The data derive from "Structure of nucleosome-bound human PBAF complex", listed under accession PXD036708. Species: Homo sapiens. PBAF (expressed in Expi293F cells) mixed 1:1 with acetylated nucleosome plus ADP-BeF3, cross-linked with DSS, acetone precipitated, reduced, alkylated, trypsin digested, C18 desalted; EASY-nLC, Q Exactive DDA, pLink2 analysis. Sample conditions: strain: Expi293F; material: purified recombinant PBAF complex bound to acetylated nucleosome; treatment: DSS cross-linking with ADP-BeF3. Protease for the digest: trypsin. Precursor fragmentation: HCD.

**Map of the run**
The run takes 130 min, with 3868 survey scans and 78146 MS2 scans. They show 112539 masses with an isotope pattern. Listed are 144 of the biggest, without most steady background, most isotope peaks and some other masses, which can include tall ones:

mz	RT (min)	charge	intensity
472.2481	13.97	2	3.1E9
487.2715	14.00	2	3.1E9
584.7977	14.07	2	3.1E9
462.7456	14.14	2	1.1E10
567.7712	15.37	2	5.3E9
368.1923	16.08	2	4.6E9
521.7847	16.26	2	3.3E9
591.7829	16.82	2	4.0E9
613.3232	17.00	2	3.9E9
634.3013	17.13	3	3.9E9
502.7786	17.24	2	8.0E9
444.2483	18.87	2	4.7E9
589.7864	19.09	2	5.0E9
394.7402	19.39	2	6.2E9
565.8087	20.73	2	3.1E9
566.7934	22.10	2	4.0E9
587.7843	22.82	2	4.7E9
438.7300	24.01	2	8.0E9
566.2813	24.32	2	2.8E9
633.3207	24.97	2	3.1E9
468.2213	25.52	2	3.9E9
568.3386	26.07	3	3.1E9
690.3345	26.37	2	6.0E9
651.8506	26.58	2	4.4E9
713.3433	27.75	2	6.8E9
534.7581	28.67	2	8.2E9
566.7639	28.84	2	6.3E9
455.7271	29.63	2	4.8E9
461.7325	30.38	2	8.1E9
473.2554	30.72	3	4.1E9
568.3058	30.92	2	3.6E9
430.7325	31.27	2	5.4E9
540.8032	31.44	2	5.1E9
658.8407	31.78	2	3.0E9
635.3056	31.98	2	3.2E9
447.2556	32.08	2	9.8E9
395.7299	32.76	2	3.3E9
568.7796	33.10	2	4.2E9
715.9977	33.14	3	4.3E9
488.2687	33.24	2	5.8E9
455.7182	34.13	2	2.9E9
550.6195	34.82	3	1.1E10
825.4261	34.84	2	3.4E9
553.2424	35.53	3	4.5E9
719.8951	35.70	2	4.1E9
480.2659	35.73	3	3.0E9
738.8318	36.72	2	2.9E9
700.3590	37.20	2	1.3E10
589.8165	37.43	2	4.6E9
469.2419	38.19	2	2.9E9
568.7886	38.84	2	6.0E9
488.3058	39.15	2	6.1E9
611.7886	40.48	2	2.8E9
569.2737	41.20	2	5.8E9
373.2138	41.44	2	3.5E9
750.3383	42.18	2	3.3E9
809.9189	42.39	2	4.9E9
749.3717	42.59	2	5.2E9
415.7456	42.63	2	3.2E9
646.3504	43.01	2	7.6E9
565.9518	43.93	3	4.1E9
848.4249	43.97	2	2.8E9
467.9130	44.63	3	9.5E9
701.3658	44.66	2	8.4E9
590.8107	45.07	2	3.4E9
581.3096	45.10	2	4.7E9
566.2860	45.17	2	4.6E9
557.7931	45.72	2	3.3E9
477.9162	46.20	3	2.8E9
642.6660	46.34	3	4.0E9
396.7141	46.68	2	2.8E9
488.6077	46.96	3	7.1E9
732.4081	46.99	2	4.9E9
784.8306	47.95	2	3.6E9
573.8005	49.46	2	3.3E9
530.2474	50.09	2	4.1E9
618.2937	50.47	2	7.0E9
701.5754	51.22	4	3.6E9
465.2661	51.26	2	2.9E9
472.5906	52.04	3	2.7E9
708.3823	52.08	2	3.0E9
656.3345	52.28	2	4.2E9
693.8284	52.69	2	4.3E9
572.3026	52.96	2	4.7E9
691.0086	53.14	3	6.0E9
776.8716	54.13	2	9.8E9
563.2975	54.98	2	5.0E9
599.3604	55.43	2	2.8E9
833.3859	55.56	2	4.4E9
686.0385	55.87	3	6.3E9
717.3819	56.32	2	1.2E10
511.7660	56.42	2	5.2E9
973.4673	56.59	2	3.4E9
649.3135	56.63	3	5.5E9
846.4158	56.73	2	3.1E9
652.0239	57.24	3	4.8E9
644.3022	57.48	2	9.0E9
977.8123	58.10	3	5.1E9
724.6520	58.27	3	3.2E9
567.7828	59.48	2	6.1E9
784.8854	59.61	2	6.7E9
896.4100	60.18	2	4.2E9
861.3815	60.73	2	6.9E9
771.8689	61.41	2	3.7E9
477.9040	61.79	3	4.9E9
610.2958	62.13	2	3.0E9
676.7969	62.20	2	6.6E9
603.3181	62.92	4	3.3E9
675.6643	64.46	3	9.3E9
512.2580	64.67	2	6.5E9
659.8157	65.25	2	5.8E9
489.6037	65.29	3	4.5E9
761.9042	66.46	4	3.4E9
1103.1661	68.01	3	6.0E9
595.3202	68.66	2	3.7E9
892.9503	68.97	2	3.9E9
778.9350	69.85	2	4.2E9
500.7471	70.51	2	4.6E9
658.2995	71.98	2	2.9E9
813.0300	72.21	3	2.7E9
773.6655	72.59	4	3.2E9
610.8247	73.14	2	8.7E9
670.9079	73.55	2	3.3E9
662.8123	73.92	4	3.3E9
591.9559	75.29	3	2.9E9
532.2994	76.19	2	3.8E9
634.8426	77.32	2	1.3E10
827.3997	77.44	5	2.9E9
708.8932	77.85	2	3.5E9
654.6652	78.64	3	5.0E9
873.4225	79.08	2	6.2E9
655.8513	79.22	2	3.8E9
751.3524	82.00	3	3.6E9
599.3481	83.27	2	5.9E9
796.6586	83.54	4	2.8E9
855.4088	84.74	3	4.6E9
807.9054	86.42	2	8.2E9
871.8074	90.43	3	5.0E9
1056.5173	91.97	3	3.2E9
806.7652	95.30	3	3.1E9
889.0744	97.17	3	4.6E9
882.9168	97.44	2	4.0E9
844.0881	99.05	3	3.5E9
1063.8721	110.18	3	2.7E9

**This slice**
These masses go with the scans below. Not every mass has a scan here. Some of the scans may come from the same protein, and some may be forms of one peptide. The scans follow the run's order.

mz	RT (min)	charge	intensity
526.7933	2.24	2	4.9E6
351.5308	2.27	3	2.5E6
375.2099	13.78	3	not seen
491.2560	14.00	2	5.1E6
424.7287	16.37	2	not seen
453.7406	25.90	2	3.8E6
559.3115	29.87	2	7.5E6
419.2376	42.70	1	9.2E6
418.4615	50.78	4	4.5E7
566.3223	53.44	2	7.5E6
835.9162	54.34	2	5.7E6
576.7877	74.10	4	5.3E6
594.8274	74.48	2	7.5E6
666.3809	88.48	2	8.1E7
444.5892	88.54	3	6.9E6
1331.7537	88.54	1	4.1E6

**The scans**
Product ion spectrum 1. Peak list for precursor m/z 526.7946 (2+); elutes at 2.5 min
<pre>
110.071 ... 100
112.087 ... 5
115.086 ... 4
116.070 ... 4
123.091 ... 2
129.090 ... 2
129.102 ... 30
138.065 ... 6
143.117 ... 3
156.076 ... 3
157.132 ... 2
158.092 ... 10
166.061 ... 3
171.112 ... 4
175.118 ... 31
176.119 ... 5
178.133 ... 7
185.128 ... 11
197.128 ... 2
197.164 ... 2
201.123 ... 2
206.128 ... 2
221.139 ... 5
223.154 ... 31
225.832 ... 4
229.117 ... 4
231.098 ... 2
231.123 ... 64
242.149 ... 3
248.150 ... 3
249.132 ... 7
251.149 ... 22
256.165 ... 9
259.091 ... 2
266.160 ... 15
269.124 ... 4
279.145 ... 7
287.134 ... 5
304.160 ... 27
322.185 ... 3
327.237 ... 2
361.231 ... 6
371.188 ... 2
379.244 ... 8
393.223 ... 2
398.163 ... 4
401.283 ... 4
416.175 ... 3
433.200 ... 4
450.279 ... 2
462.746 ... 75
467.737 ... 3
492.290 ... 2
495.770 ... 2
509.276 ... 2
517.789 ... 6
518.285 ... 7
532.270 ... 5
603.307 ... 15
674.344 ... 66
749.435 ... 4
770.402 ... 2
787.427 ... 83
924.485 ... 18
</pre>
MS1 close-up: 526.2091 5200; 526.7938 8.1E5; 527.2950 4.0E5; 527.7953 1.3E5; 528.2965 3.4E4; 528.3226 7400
Interpretation: KHLAAVEER
Chance of being right: 99%
Fragment ions:
ion	m/z
imm(H)	110.07
y_7	787.43
y_8 2+	462.75
y_6	674.34
y_1	175.12
int(HL-CO)	223.15
y_2	304.16
int(HL)	251.15
y_8	924.49
y_5	603.31
b_2	266.16
int(LA)	185.13
y_1-NH3	158.09
int(LAA)	256.17
b_3	379.24
b_2-NH3	249.13
prec-NH3 2+	518.29
prec-H2O 2+	517.79
b_3-H2O	361.23
imm(R-NH3)	112.09
y_4	532.27
y_2-NH3	287.13
int(AV)	171.11
y_3	433.20
int(VE)	229.12
int(HLA)	322.19
int(AAV)	242.15
y_3-NH3	416.18
int(AV-CO)	143.12
b_2-H2O	248.15
int(HLAA)	393.22
int(EE-CO)	231.10
y_7-NH3	770.40
int(AAVE)	371.19
int(VE-CO)	201.12
b_4	450.28
int(EE)	259.09
int(LA-CO)	157.13

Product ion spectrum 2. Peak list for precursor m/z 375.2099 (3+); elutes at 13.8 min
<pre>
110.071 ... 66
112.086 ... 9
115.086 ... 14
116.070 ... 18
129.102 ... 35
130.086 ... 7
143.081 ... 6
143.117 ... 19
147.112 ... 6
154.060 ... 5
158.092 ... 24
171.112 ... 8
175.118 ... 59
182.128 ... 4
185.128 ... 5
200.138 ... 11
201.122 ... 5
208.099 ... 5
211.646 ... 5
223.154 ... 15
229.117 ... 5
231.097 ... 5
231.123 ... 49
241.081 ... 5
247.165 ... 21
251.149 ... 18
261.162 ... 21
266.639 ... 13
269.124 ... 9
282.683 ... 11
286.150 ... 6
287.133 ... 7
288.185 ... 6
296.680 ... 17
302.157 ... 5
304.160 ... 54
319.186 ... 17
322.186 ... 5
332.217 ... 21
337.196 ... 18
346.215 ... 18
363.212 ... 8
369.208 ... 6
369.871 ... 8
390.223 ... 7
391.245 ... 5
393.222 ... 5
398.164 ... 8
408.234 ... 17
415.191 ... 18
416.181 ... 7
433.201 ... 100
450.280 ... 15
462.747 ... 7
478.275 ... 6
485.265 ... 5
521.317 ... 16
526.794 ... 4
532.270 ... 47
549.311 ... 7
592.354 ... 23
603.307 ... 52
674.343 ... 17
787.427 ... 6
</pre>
Relative to scan 1, the neutral mass is about 71.03 Da heavier. Shared peaks include scan 1's y_1, y_2, y_3, y_4, y_5, y_6, y_7 and y_8 2+. Moved by the same mass: that scan's b_2 to 337.20 (b_3 here), b_3 to 450.28 (b_4 here), b_4 to 521.32 (b_5 here).
Interpretation: AKHLAAVEER
Chance of being right: 99%
Fragment ions:
ion	m/z
y_3	433.20
imm(H)	110.07
y_1	175.12
y_2	304.16
y_5	603.31
y_4	532.27
y_1-NH3	158.09
b_6	592.35
b_5 2+	261.16
int(AV-CO)	143.12
b_3	337.20
b_7 2+	346.22
int(HL)	251.15
y_3-H2O	415.19
b_3-H2O	319.19
b_6 2+	296.68
y_6	674.34
b_5	521.32
b_4	450.28
int(HL-CO)	223.15
int(AA-CO)	115.09
y_4 2+	266.64
b_2	200.14
imm(R-NH3)	112.09
int(AV)	171.11
y_2-NH3	287.13
y_8 2+	462.75
prec-H2O 3+	369.21
y_2-H2O	286.15
int(AA)	143.08
y_7	787.43
int(HLA)	322.19
int(HLAA)	393.22
y_3-H2O 2+	208.10
int(LA)	185.13
int(VE-CO)	201.12
y_5 2+	302.16
int(VE)	229.12
b_2-H2O	182.13
y_9 2+	526.79

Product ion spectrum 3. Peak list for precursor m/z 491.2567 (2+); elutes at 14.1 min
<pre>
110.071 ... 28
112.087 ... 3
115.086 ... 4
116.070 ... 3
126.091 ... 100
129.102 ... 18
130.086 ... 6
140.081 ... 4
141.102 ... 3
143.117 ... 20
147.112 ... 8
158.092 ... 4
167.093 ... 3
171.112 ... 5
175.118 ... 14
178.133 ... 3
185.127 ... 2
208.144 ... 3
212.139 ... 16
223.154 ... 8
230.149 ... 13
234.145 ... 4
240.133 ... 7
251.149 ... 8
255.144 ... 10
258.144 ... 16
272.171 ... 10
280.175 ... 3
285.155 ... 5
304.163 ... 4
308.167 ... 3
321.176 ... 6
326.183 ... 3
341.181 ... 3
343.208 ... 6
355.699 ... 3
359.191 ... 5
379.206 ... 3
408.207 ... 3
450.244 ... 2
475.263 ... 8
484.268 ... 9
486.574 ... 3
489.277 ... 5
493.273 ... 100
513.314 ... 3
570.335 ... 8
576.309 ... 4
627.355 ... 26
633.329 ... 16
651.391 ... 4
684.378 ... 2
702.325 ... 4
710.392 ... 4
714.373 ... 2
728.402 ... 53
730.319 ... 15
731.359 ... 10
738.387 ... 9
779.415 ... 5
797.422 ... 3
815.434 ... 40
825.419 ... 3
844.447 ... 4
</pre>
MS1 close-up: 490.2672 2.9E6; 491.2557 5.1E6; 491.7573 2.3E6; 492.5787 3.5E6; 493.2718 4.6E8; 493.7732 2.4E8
Interpretation: unassigned

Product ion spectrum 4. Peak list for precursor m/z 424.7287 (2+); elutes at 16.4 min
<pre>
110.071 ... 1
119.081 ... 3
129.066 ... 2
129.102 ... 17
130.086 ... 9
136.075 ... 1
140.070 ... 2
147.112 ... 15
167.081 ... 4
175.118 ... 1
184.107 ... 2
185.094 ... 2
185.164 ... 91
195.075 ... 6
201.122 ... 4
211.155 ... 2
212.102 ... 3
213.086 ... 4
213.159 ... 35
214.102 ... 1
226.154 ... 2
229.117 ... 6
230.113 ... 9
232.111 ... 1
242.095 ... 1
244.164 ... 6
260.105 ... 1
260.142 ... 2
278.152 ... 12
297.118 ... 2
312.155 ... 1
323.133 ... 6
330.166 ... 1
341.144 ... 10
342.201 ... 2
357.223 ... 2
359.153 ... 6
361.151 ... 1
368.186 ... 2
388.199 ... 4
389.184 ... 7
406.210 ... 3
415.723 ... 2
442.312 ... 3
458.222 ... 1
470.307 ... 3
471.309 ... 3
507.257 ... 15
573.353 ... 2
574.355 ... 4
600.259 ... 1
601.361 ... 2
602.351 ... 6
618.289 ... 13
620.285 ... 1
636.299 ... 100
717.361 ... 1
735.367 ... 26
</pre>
Interpretation: LVETQMK
Chance of being right: 99%
Fragment ions:
ion	m/z
y_5	636.30
a_2	185.16
b_2	213.16
y_6	735.37
y_1-H2O	129.10
y_4	507.26
y_1	147.11
y_5-H2O	618.29
y_2	278.15
int(ETQ-H2O)	341.14
int(TQ)	230.11
y_1-NH3	130.09
y_3-NH3	389.18
int(VE)	229.12
int(ETQ)	359.15
y_3-H2O	388.20
int(VE-CO)	201.12
y_3	406.21
int(TQ-H2O)	212.10
prec-H2O 2+	415.72
y_6 2+	368.19
b_3	342.20
y_2-H2O	260.14
int(QM)	260.11
y_6-H2O	717.36
int(VET-H2O)	312.16
int(TQM)	361.15
int(QM-CO)	232.11
int(VET)	330.17
int(VETQ)	458.22

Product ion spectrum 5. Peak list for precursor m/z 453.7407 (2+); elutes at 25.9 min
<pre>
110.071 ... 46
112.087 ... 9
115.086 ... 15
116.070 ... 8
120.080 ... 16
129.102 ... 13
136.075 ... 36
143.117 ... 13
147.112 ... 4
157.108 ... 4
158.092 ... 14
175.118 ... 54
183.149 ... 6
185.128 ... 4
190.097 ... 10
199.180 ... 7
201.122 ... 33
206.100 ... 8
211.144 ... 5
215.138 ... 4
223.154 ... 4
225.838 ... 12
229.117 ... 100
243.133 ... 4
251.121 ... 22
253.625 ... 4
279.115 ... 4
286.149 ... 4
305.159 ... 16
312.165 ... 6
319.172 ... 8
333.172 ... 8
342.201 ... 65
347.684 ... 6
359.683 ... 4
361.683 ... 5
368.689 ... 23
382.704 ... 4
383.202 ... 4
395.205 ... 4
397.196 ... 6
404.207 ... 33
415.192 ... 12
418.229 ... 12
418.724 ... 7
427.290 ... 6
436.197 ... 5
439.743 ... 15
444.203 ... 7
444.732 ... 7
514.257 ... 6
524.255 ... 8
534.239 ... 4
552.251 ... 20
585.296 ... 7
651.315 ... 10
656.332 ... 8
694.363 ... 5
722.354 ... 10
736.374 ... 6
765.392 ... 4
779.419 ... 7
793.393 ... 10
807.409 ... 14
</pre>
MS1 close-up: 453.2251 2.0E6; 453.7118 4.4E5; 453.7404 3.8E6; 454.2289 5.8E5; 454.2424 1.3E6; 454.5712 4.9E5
Interpretation: HLAAVEE(-18.01)R
Chance of being right: 70%
Other candidates: HLAAVE(-18.01)ER (15%)
Too few site-determining ions to place the modification firmly.
Fragment ions for the first candidate:
ion	m/z
y_1	175.12
imm(H)	110.07
y_1-NH3	158.09
y_3	415.19
imm(R-NH3)	112.09
y_6	656.33
y_5	585.30
prec-H2O 2+	444.73
y_4	514.26
y_2	286.15
a_2	223.15
y_1-H2O	157.11

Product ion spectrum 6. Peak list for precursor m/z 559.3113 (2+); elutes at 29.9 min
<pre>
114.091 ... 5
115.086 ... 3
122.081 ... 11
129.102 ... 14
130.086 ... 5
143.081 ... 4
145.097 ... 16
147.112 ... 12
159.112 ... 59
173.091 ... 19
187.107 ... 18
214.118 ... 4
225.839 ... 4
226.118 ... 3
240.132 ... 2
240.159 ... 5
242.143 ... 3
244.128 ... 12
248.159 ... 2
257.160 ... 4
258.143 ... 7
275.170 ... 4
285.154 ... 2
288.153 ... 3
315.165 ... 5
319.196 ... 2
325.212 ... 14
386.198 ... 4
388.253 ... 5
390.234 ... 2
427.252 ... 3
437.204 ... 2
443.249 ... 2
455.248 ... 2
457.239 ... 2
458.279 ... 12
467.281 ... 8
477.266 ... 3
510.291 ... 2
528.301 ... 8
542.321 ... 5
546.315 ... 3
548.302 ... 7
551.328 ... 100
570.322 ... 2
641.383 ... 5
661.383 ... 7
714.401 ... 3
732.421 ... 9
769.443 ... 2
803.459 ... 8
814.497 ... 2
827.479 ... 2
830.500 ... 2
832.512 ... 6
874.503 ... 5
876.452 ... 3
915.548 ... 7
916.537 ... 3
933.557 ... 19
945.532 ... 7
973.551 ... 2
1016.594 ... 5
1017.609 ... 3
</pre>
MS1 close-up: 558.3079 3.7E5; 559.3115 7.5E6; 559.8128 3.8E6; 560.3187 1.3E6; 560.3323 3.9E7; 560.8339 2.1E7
Interpretation: TAAAAALASAATK
Chance of being right: 99%
Fragment ions:
ion	m/z
b_2	173.09
a_2	145.10
y_1-H2O	129.10
b_3	244.13
y_1	147.11
y_8	732.42
y_9	803.46
y_11	945.53
y_6	548.30
y_7	661.38
y_1-NH3	130.09
y_10	874.50
b_4	315.17
int(AAA)	214.12
b_5	386.20
y_5	477.27
b_3-H2O	226.12
b_6	457.24
b_7	570.32
int(AAAA)	285.15
y_3	319.20
y_2	248.16
y_4	390.23

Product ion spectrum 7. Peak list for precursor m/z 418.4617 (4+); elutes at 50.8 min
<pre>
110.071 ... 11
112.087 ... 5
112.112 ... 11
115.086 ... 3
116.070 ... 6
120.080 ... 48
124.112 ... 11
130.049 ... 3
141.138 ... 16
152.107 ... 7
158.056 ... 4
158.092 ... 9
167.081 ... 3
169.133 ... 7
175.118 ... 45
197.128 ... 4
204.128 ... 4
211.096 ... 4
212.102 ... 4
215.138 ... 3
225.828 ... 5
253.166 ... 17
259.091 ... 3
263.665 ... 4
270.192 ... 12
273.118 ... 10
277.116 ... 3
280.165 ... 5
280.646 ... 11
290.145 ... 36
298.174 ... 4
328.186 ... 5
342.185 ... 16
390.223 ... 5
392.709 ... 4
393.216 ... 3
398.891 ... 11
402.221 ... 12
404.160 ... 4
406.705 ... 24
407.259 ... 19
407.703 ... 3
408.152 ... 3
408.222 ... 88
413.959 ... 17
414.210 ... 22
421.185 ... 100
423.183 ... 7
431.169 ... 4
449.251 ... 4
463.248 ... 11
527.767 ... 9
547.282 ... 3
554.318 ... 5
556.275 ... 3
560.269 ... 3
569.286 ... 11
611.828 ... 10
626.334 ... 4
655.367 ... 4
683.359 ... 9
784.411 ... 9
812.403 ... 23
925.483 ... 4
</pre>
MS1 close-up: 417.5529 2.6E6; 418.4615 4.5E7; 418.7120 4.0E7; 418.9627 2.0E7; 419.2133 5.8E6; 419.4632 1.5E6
Interpretation: LRHFEELET(-18.01)IMDR
Chance of being right: 85%
Other candidates: LRHFEELE(-18.01)TIMDR (5%)
Too few site-determining ions to place the modification firmly.
Fragment ions for the first candidate:
ion	m/z
y_3	421.19
imm(F)	120.08
y_1	175.12
y_2	290.15
b_6 2+	406.71
b_6	812.40
prec-H2O 4+ isotope	414.21
b_2-NH3	253.17
prec-H2O 4+	413.96
b_5 2+	342.19
b_2	270.19
imm(H)	110.07
b_7 2+	463.25
b_9 2+	569.29
y_2-NH3	273.12
b_8 2+	527.77
a_6	784.41
y_1-NH3	158.09
b_5	683.36
int(T(-18.01)I-CO)	169.13
b_4	554.32
b_3-NH3	390.22
imm(R-NH3)	112.09
b_7	925.48
y_3 2+	211.10
int(T(-18.01)I)	197.13
y_3-NH3	404.16
b_3 2+	204.13
a_5	655.37
int(EE)	259.09
int(FE)	277.12

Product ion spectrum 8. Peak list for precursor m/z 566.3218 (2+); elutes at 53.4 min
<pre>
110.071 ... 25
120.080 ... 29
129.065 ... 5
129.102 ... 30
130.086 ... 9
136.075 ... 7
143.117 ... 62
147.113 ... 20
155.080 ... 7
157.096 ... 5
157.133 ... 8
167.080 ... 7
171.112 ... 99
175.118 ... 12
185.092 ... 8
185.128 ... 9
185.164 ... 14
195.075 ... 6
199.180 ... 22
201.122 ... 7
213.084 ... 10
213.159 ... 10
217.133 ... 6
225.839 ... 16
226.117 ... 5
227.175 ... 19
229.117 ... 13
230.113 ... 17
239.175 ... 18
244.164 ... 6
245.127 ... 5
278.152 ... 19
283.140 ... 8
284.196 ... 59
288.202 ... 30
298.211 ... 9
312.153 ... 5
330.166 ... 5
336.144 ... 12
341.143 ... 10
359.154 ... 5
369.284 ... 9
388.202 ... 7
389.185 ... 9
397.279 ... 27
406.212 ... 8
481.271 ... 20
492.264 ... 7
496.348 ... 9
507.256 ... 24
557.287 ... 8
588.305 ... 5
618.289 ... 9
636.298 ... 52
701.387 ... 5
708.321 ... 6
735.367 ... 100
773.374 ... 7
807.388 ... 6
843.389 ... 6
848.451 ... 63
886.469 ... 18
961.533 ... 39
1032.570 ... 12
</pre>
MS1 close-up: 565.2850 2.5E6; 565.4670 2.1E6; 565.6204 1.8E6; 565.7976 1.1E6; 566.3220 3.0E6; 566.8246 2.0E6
Compared with scan 4, this peptide measures about 283.19 Da heavier. Recurring here: that scan's y_1, y_2, y_3, y_4, y_5 and y_6. Shifted by that mass: scan 4's b_2 to 496.35 (b_5 here).
Interpretation: VALLVETQMK
Chance of being right: 99%
Fragment ions:
ion	m/z
y_6	735.37
b_2	171.11
y_7	848.45
a_2	143.12
b_3	284.20
y_5	636.30
y_8	961.53
y_1-H2O	129.10
b_4	397.28
y_4	507.26
int(LL-CO)	199.18
y_8 2+	481.27
y_1	147.11
y_2	278.15
int(LL)	227.18
int(TQ)	230.11
int(LV-CO)	185.16
int(VE)	229.12
y_9	1032.57
int(ETQ-H2O)	341.14
int(LV)	213.16
a_4	369.28
int(ALL)	298.21
y_3-NH3	389.19
b_5	496.35
y_1-NH3	130.09
y_5-H2O	618.29
int(AL)	185.13
int(AL-CO)	157.13
y_3	406.21
y_3-H2O	388.20
int(VE-CO)	201.12
int(VET)	330.17
int(ETQ)	359.15
int(VET-H2O)	312.15

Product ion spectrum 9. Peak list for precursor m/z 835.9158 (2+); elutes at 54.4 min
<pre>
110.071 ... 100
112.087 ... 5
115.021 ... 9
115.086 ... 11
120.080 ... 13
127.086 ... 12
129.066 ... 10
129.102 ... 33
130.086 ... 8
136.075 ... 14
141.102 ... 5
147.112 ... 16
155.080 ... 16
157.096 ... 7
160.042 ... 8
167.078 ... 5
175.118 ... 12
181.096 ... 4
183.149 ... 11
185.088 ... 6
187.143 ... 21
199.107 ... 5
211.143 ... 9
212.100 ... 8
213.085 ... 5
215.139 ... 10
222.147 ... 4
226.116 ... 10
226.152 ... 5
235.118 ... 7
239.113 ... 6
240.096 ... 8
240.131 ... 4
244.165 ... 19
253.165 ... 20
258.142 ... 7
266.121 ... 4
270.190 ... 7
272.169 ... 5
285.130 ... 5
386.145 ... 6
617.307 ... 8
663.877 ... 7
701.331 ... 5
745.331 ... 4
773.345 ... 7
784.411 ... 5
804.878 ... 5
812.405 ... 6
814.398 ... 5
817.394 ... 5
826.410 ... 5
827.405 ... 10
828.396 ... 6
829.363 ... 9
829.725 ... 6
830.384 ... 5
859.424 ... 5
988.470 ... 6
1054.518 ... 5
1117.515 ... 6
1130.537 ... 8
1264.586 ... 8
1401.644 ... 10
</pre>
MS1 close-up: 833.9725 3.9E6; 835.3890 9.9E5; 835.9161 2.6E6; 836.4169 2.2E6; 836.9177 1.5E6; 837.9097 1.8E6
Same neutral mass as scan 7, at another charge, but 4 min later. A modification may sit on another residue here, which would move the fragments between the two sites. The peaks in common include that scan's b_2, b_6 and y_1.
Interpretation: LRHFEELETIMD(-18.01)R
Chance of being right: 60%
Other candidates: LRHFEELET(-18.01)IMDR (20%)
Too few site-determining ions to place the modification firmly.
Fragment ions for the first candidate:
ion	m/z
imm(H)	110.07
b_2-NH3	253.17
imm(F)	120.08
y_1	175.12
y_11	1401.64
prec-NH3 2+	827.41
y_5	617.31
y_10	1264.59
b_2	270.19
y_8	988.47
y_3-NH3	386.15
b_6	812.41
y_9	1117.52
imm(R-NH3)	112.09
y_7	859.42
y_11 2+	701.33
a_6	784.41
b_8	1054.52

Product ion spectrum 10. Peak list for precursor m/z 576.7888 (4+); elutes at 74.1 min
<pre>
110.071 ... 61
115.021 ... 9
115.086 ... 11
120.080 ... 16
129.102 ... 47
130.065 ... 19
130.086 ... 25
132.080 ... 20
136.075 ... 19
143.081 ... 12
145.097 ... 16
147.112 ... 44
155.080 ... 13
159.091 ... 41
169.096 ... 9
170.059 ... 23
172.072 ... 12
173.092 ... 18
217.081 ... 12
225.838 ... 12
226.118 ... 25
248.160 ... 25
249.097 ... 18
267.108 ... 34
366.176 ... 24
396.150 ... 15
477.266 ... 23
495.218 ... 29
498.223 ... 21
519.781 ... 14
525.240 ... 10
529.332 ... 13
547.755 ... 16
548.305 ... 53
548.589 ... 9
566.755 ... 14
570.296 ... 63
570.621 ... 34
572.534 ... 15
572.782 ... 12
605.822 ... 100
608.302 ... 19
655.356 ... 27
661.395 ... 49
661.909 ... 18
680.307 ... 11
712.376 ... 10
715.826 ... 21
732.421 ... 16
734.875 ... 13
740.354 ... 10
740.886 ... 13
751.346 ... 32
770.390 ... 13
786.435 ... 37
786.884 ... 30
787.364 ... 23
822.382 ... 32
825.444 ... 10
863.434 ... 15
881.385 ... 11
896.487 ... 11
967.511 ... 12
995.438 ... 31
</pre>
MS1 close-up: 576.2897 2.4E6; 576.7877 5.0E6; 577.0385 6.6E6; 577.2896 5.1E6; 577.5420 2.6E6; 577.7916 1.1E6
Interpretation: unassigned

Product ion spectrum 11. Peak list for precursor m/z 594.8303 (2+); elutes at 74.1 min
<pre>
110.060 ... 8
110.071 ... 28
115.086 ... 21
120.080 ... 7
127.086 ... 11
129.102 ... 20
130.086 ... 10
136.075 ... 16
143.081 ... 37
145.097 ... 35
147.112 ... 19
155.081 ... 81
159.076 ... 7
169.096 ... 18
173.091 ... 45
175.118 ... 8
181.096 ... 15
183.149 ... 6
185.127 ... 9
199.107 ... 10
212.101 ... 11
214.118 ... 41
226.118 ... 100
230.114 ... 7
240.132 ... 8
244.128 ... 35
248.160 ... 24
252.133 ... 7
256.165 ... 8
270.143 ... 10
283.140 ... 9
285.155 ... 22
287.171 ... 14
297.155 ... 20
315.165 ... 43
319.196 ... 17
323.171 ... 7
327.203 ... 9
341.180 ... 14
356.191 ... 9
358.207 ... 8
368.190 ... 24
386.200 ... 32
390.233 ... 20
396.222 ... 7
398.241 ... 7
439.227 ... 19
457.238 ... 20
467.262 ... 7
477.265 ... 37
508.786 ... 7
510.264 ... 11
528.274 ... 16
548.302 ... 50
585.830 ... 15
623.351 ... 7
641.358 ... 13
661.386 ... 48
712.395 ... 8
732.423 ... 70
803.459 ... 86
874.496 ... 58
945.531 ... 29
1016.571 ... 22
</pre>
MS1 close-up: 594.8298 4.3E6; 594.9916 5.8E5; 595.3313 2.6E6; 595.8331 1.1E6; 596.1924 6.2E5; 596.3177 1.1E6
Relative to scan 6, the neutral mass is about 71.04 Da heavier. Recurring here: that scan's y_4, y_5, y_6, y_7, y_8, y_9, y_10 and y_11. Moved by the same mass: that scan's b_2 to 244.13 (b_3 here), b_3 to 315.17 (b_4 here), b_4 to 386.20 (b_5 here), b_5 to 457.24 (b_6 here), b_6 to 528.27 (b_7 here).
Interpretation: ATAAAAALASAATK
Chance of being right: 99%
Fragment ions:
ion	m/z
b_3-H2O	226.12
y_9	803.46
b_2-H2O	155.08
y_8	732.42
y_10	874.50
y_6	548.30
y_7	661.39
b_2	173.09
b_4	315.17
int(AAA)	214.12
int(AA)	143.08
y_5	477.27
a_2	145.10
b_3	244.13
b_5	386.20
y_11	945.53
b_5-H2O	368.19
y_2	248.16
int(AAAA)	285.16
y_12	1016.57
int(AA-CO)	115.09
b_4-H2O	297.16
b_6	457.24
y_1-H2O	129.10
y_4	390.23
y_1	147.11
b_6-H2O	439.23
y_3	319.20
b_7	528.27
prec-H2O 2+	585.83
a_4	287.17
b_8	641.36
b_7-H2O	510.26
int(ASA-H2O)	212.10
y_1-NH3	130.09
int(AL)	185.13
int(AAAL)	327.20
int(AAL)	256.17
a_5	358.21
b_9	712.40
int(AS)	159.08
b_8-H2O	623.35
int(ASA)	230.11
y_12 2+	508.79

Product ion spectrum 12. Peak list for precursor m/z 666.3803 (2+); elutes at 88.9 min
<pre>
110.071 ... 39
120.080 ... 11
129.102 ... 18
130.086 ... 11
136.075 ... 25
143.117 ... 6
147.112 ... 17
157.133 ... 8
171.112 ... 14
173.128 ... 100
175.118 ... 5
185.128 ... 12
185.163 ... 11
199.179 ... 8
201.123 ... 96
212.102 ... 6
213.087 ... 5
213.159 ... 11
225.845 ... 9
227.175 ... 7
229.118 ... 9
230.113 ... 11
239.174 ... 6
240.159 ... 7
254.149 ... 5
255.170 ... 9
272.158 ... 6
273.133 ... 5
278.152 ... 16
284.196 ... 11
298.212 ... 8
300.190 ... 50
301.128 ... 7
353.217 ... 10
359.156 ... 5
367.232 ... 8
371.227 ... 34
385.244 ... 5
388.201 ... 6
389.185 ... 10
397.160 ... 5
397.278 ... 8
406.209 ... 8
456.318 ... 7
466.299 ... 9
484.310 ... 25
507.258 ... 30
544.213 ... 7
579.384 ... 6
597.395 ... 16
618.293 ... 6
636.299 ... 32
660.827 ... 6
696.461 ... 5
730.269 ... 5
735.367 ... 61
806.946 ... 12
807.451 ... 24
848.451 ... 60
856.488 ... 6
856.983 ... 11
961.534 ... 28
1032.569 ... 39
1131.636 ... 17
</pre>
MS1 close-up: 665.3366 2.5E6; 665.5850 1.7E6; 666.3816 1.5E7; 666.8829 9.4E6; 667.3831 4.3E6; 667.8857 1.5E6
Against scan 8, the neutral mass is about 200.12 Da heavier. Shared peaks include that scan's y_2, y_3, y_4, y_5, y_6, y_7, y_8 and y_9. Moved by the same mass: scan 8's b_2 to 371.23 (b_4 here), b_3 to 484.31 (b_5 here), b_4 to 597.40 (b_6 here), b_5 to 696.46 (b_7 here).
Interpretation: SLVALLVETQMK
Chance of being right: 99%
Fragment ions:
ion	m/z
a_2	173.13
b_2	201.12
y_6	735.37
y_7	848.45
b_3	300.19
y_9	1032.57
b_4	371.23
y_5	636.30
y_4	507.26
y_8	961.53
b_5	484.31
y_1-H2O	129.10
y_10	1131.64
y_1	147.11
y_2	278.15
b_6	597.40
int(VA)	171.11
int(AL)	185.13
int(LVA)	284.20
int(TQ)	230.11
int(LV-CO)	185.16
y_1-NH3	130.09
int(LV)	213.16
b_4-H2O	353.22
y_3-NH3	389.19
int(VE)	229.12
b_5-H2O	466.30
y_3	406.21
int(AL-CO)	157.13
int(LL-CO)	199.18
int(ALL)	298.21
int(LVAL)	397.28
int(LL)	227.18
a_5	456.32
y_5-H2O	618.29
int(VA-CO)	143.12
y_3-H2O	388.20
b_6-H2O	579.38
int(TQ-H2O)	212.10
b_7	696.46
int(ETQ)	359.16

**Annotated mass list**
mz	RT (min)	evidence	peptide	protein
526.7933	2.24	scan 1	KHLAAVEER	SMARCC1 (or a close relative)
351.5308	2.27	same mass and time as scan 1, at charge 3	KHLAAVEER	SMARCC1 (or a close relative)
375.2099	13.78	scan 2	AKHLAAVEER	SMARCC1 (or a close relative)
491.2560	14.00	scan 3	unlabelled	-
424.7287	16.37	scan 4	LVETQMK	SMARCC1 (or a close relative)
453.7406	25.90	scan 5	HLAAVEE(-18.01)R (site uncertain)	SMARCC1 (or a close relative)
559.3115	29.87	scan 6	TAAAAALASAATK	SMARCC1
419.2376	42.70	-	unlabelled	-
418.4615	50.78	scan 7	LRHFEELET(-18.01)IMDR (site uncertain)	SMARCC1 (or a close relative)
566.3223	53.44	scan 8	VALLVETQMK	SMARCC1 (or a close relative)
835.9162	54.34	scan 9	LRHFEELETIMD(-18.01)R (site uncertain)	SMARCC1 (or a close relative)
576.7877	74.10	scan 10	unlabelled	-
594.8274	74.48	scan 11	ATAAAAALASAATK	SMARCC1
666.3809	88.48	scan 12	SLVALLVETQMK	SMARCC1 (or a close relative)
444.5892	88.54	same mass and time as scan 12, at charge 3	SLVALLVETQMK	SMARCC1 (or a close relative)
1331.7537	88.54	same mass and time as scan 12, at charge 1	SLVALLVETQMK	SMARCC1 (or a close relative)

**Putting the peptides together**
- Scans 1, 2, 4, 5, 6, 7, 8, 9, 11 and 12: 9 peptides of SWI/SNF complex subunit SMARCC1 (SMARCC1, Q92922). These scans cover residues 867-890, 894-905 and 911-923 of its 1105 residues. 7 of the peptides could also come from a close relative.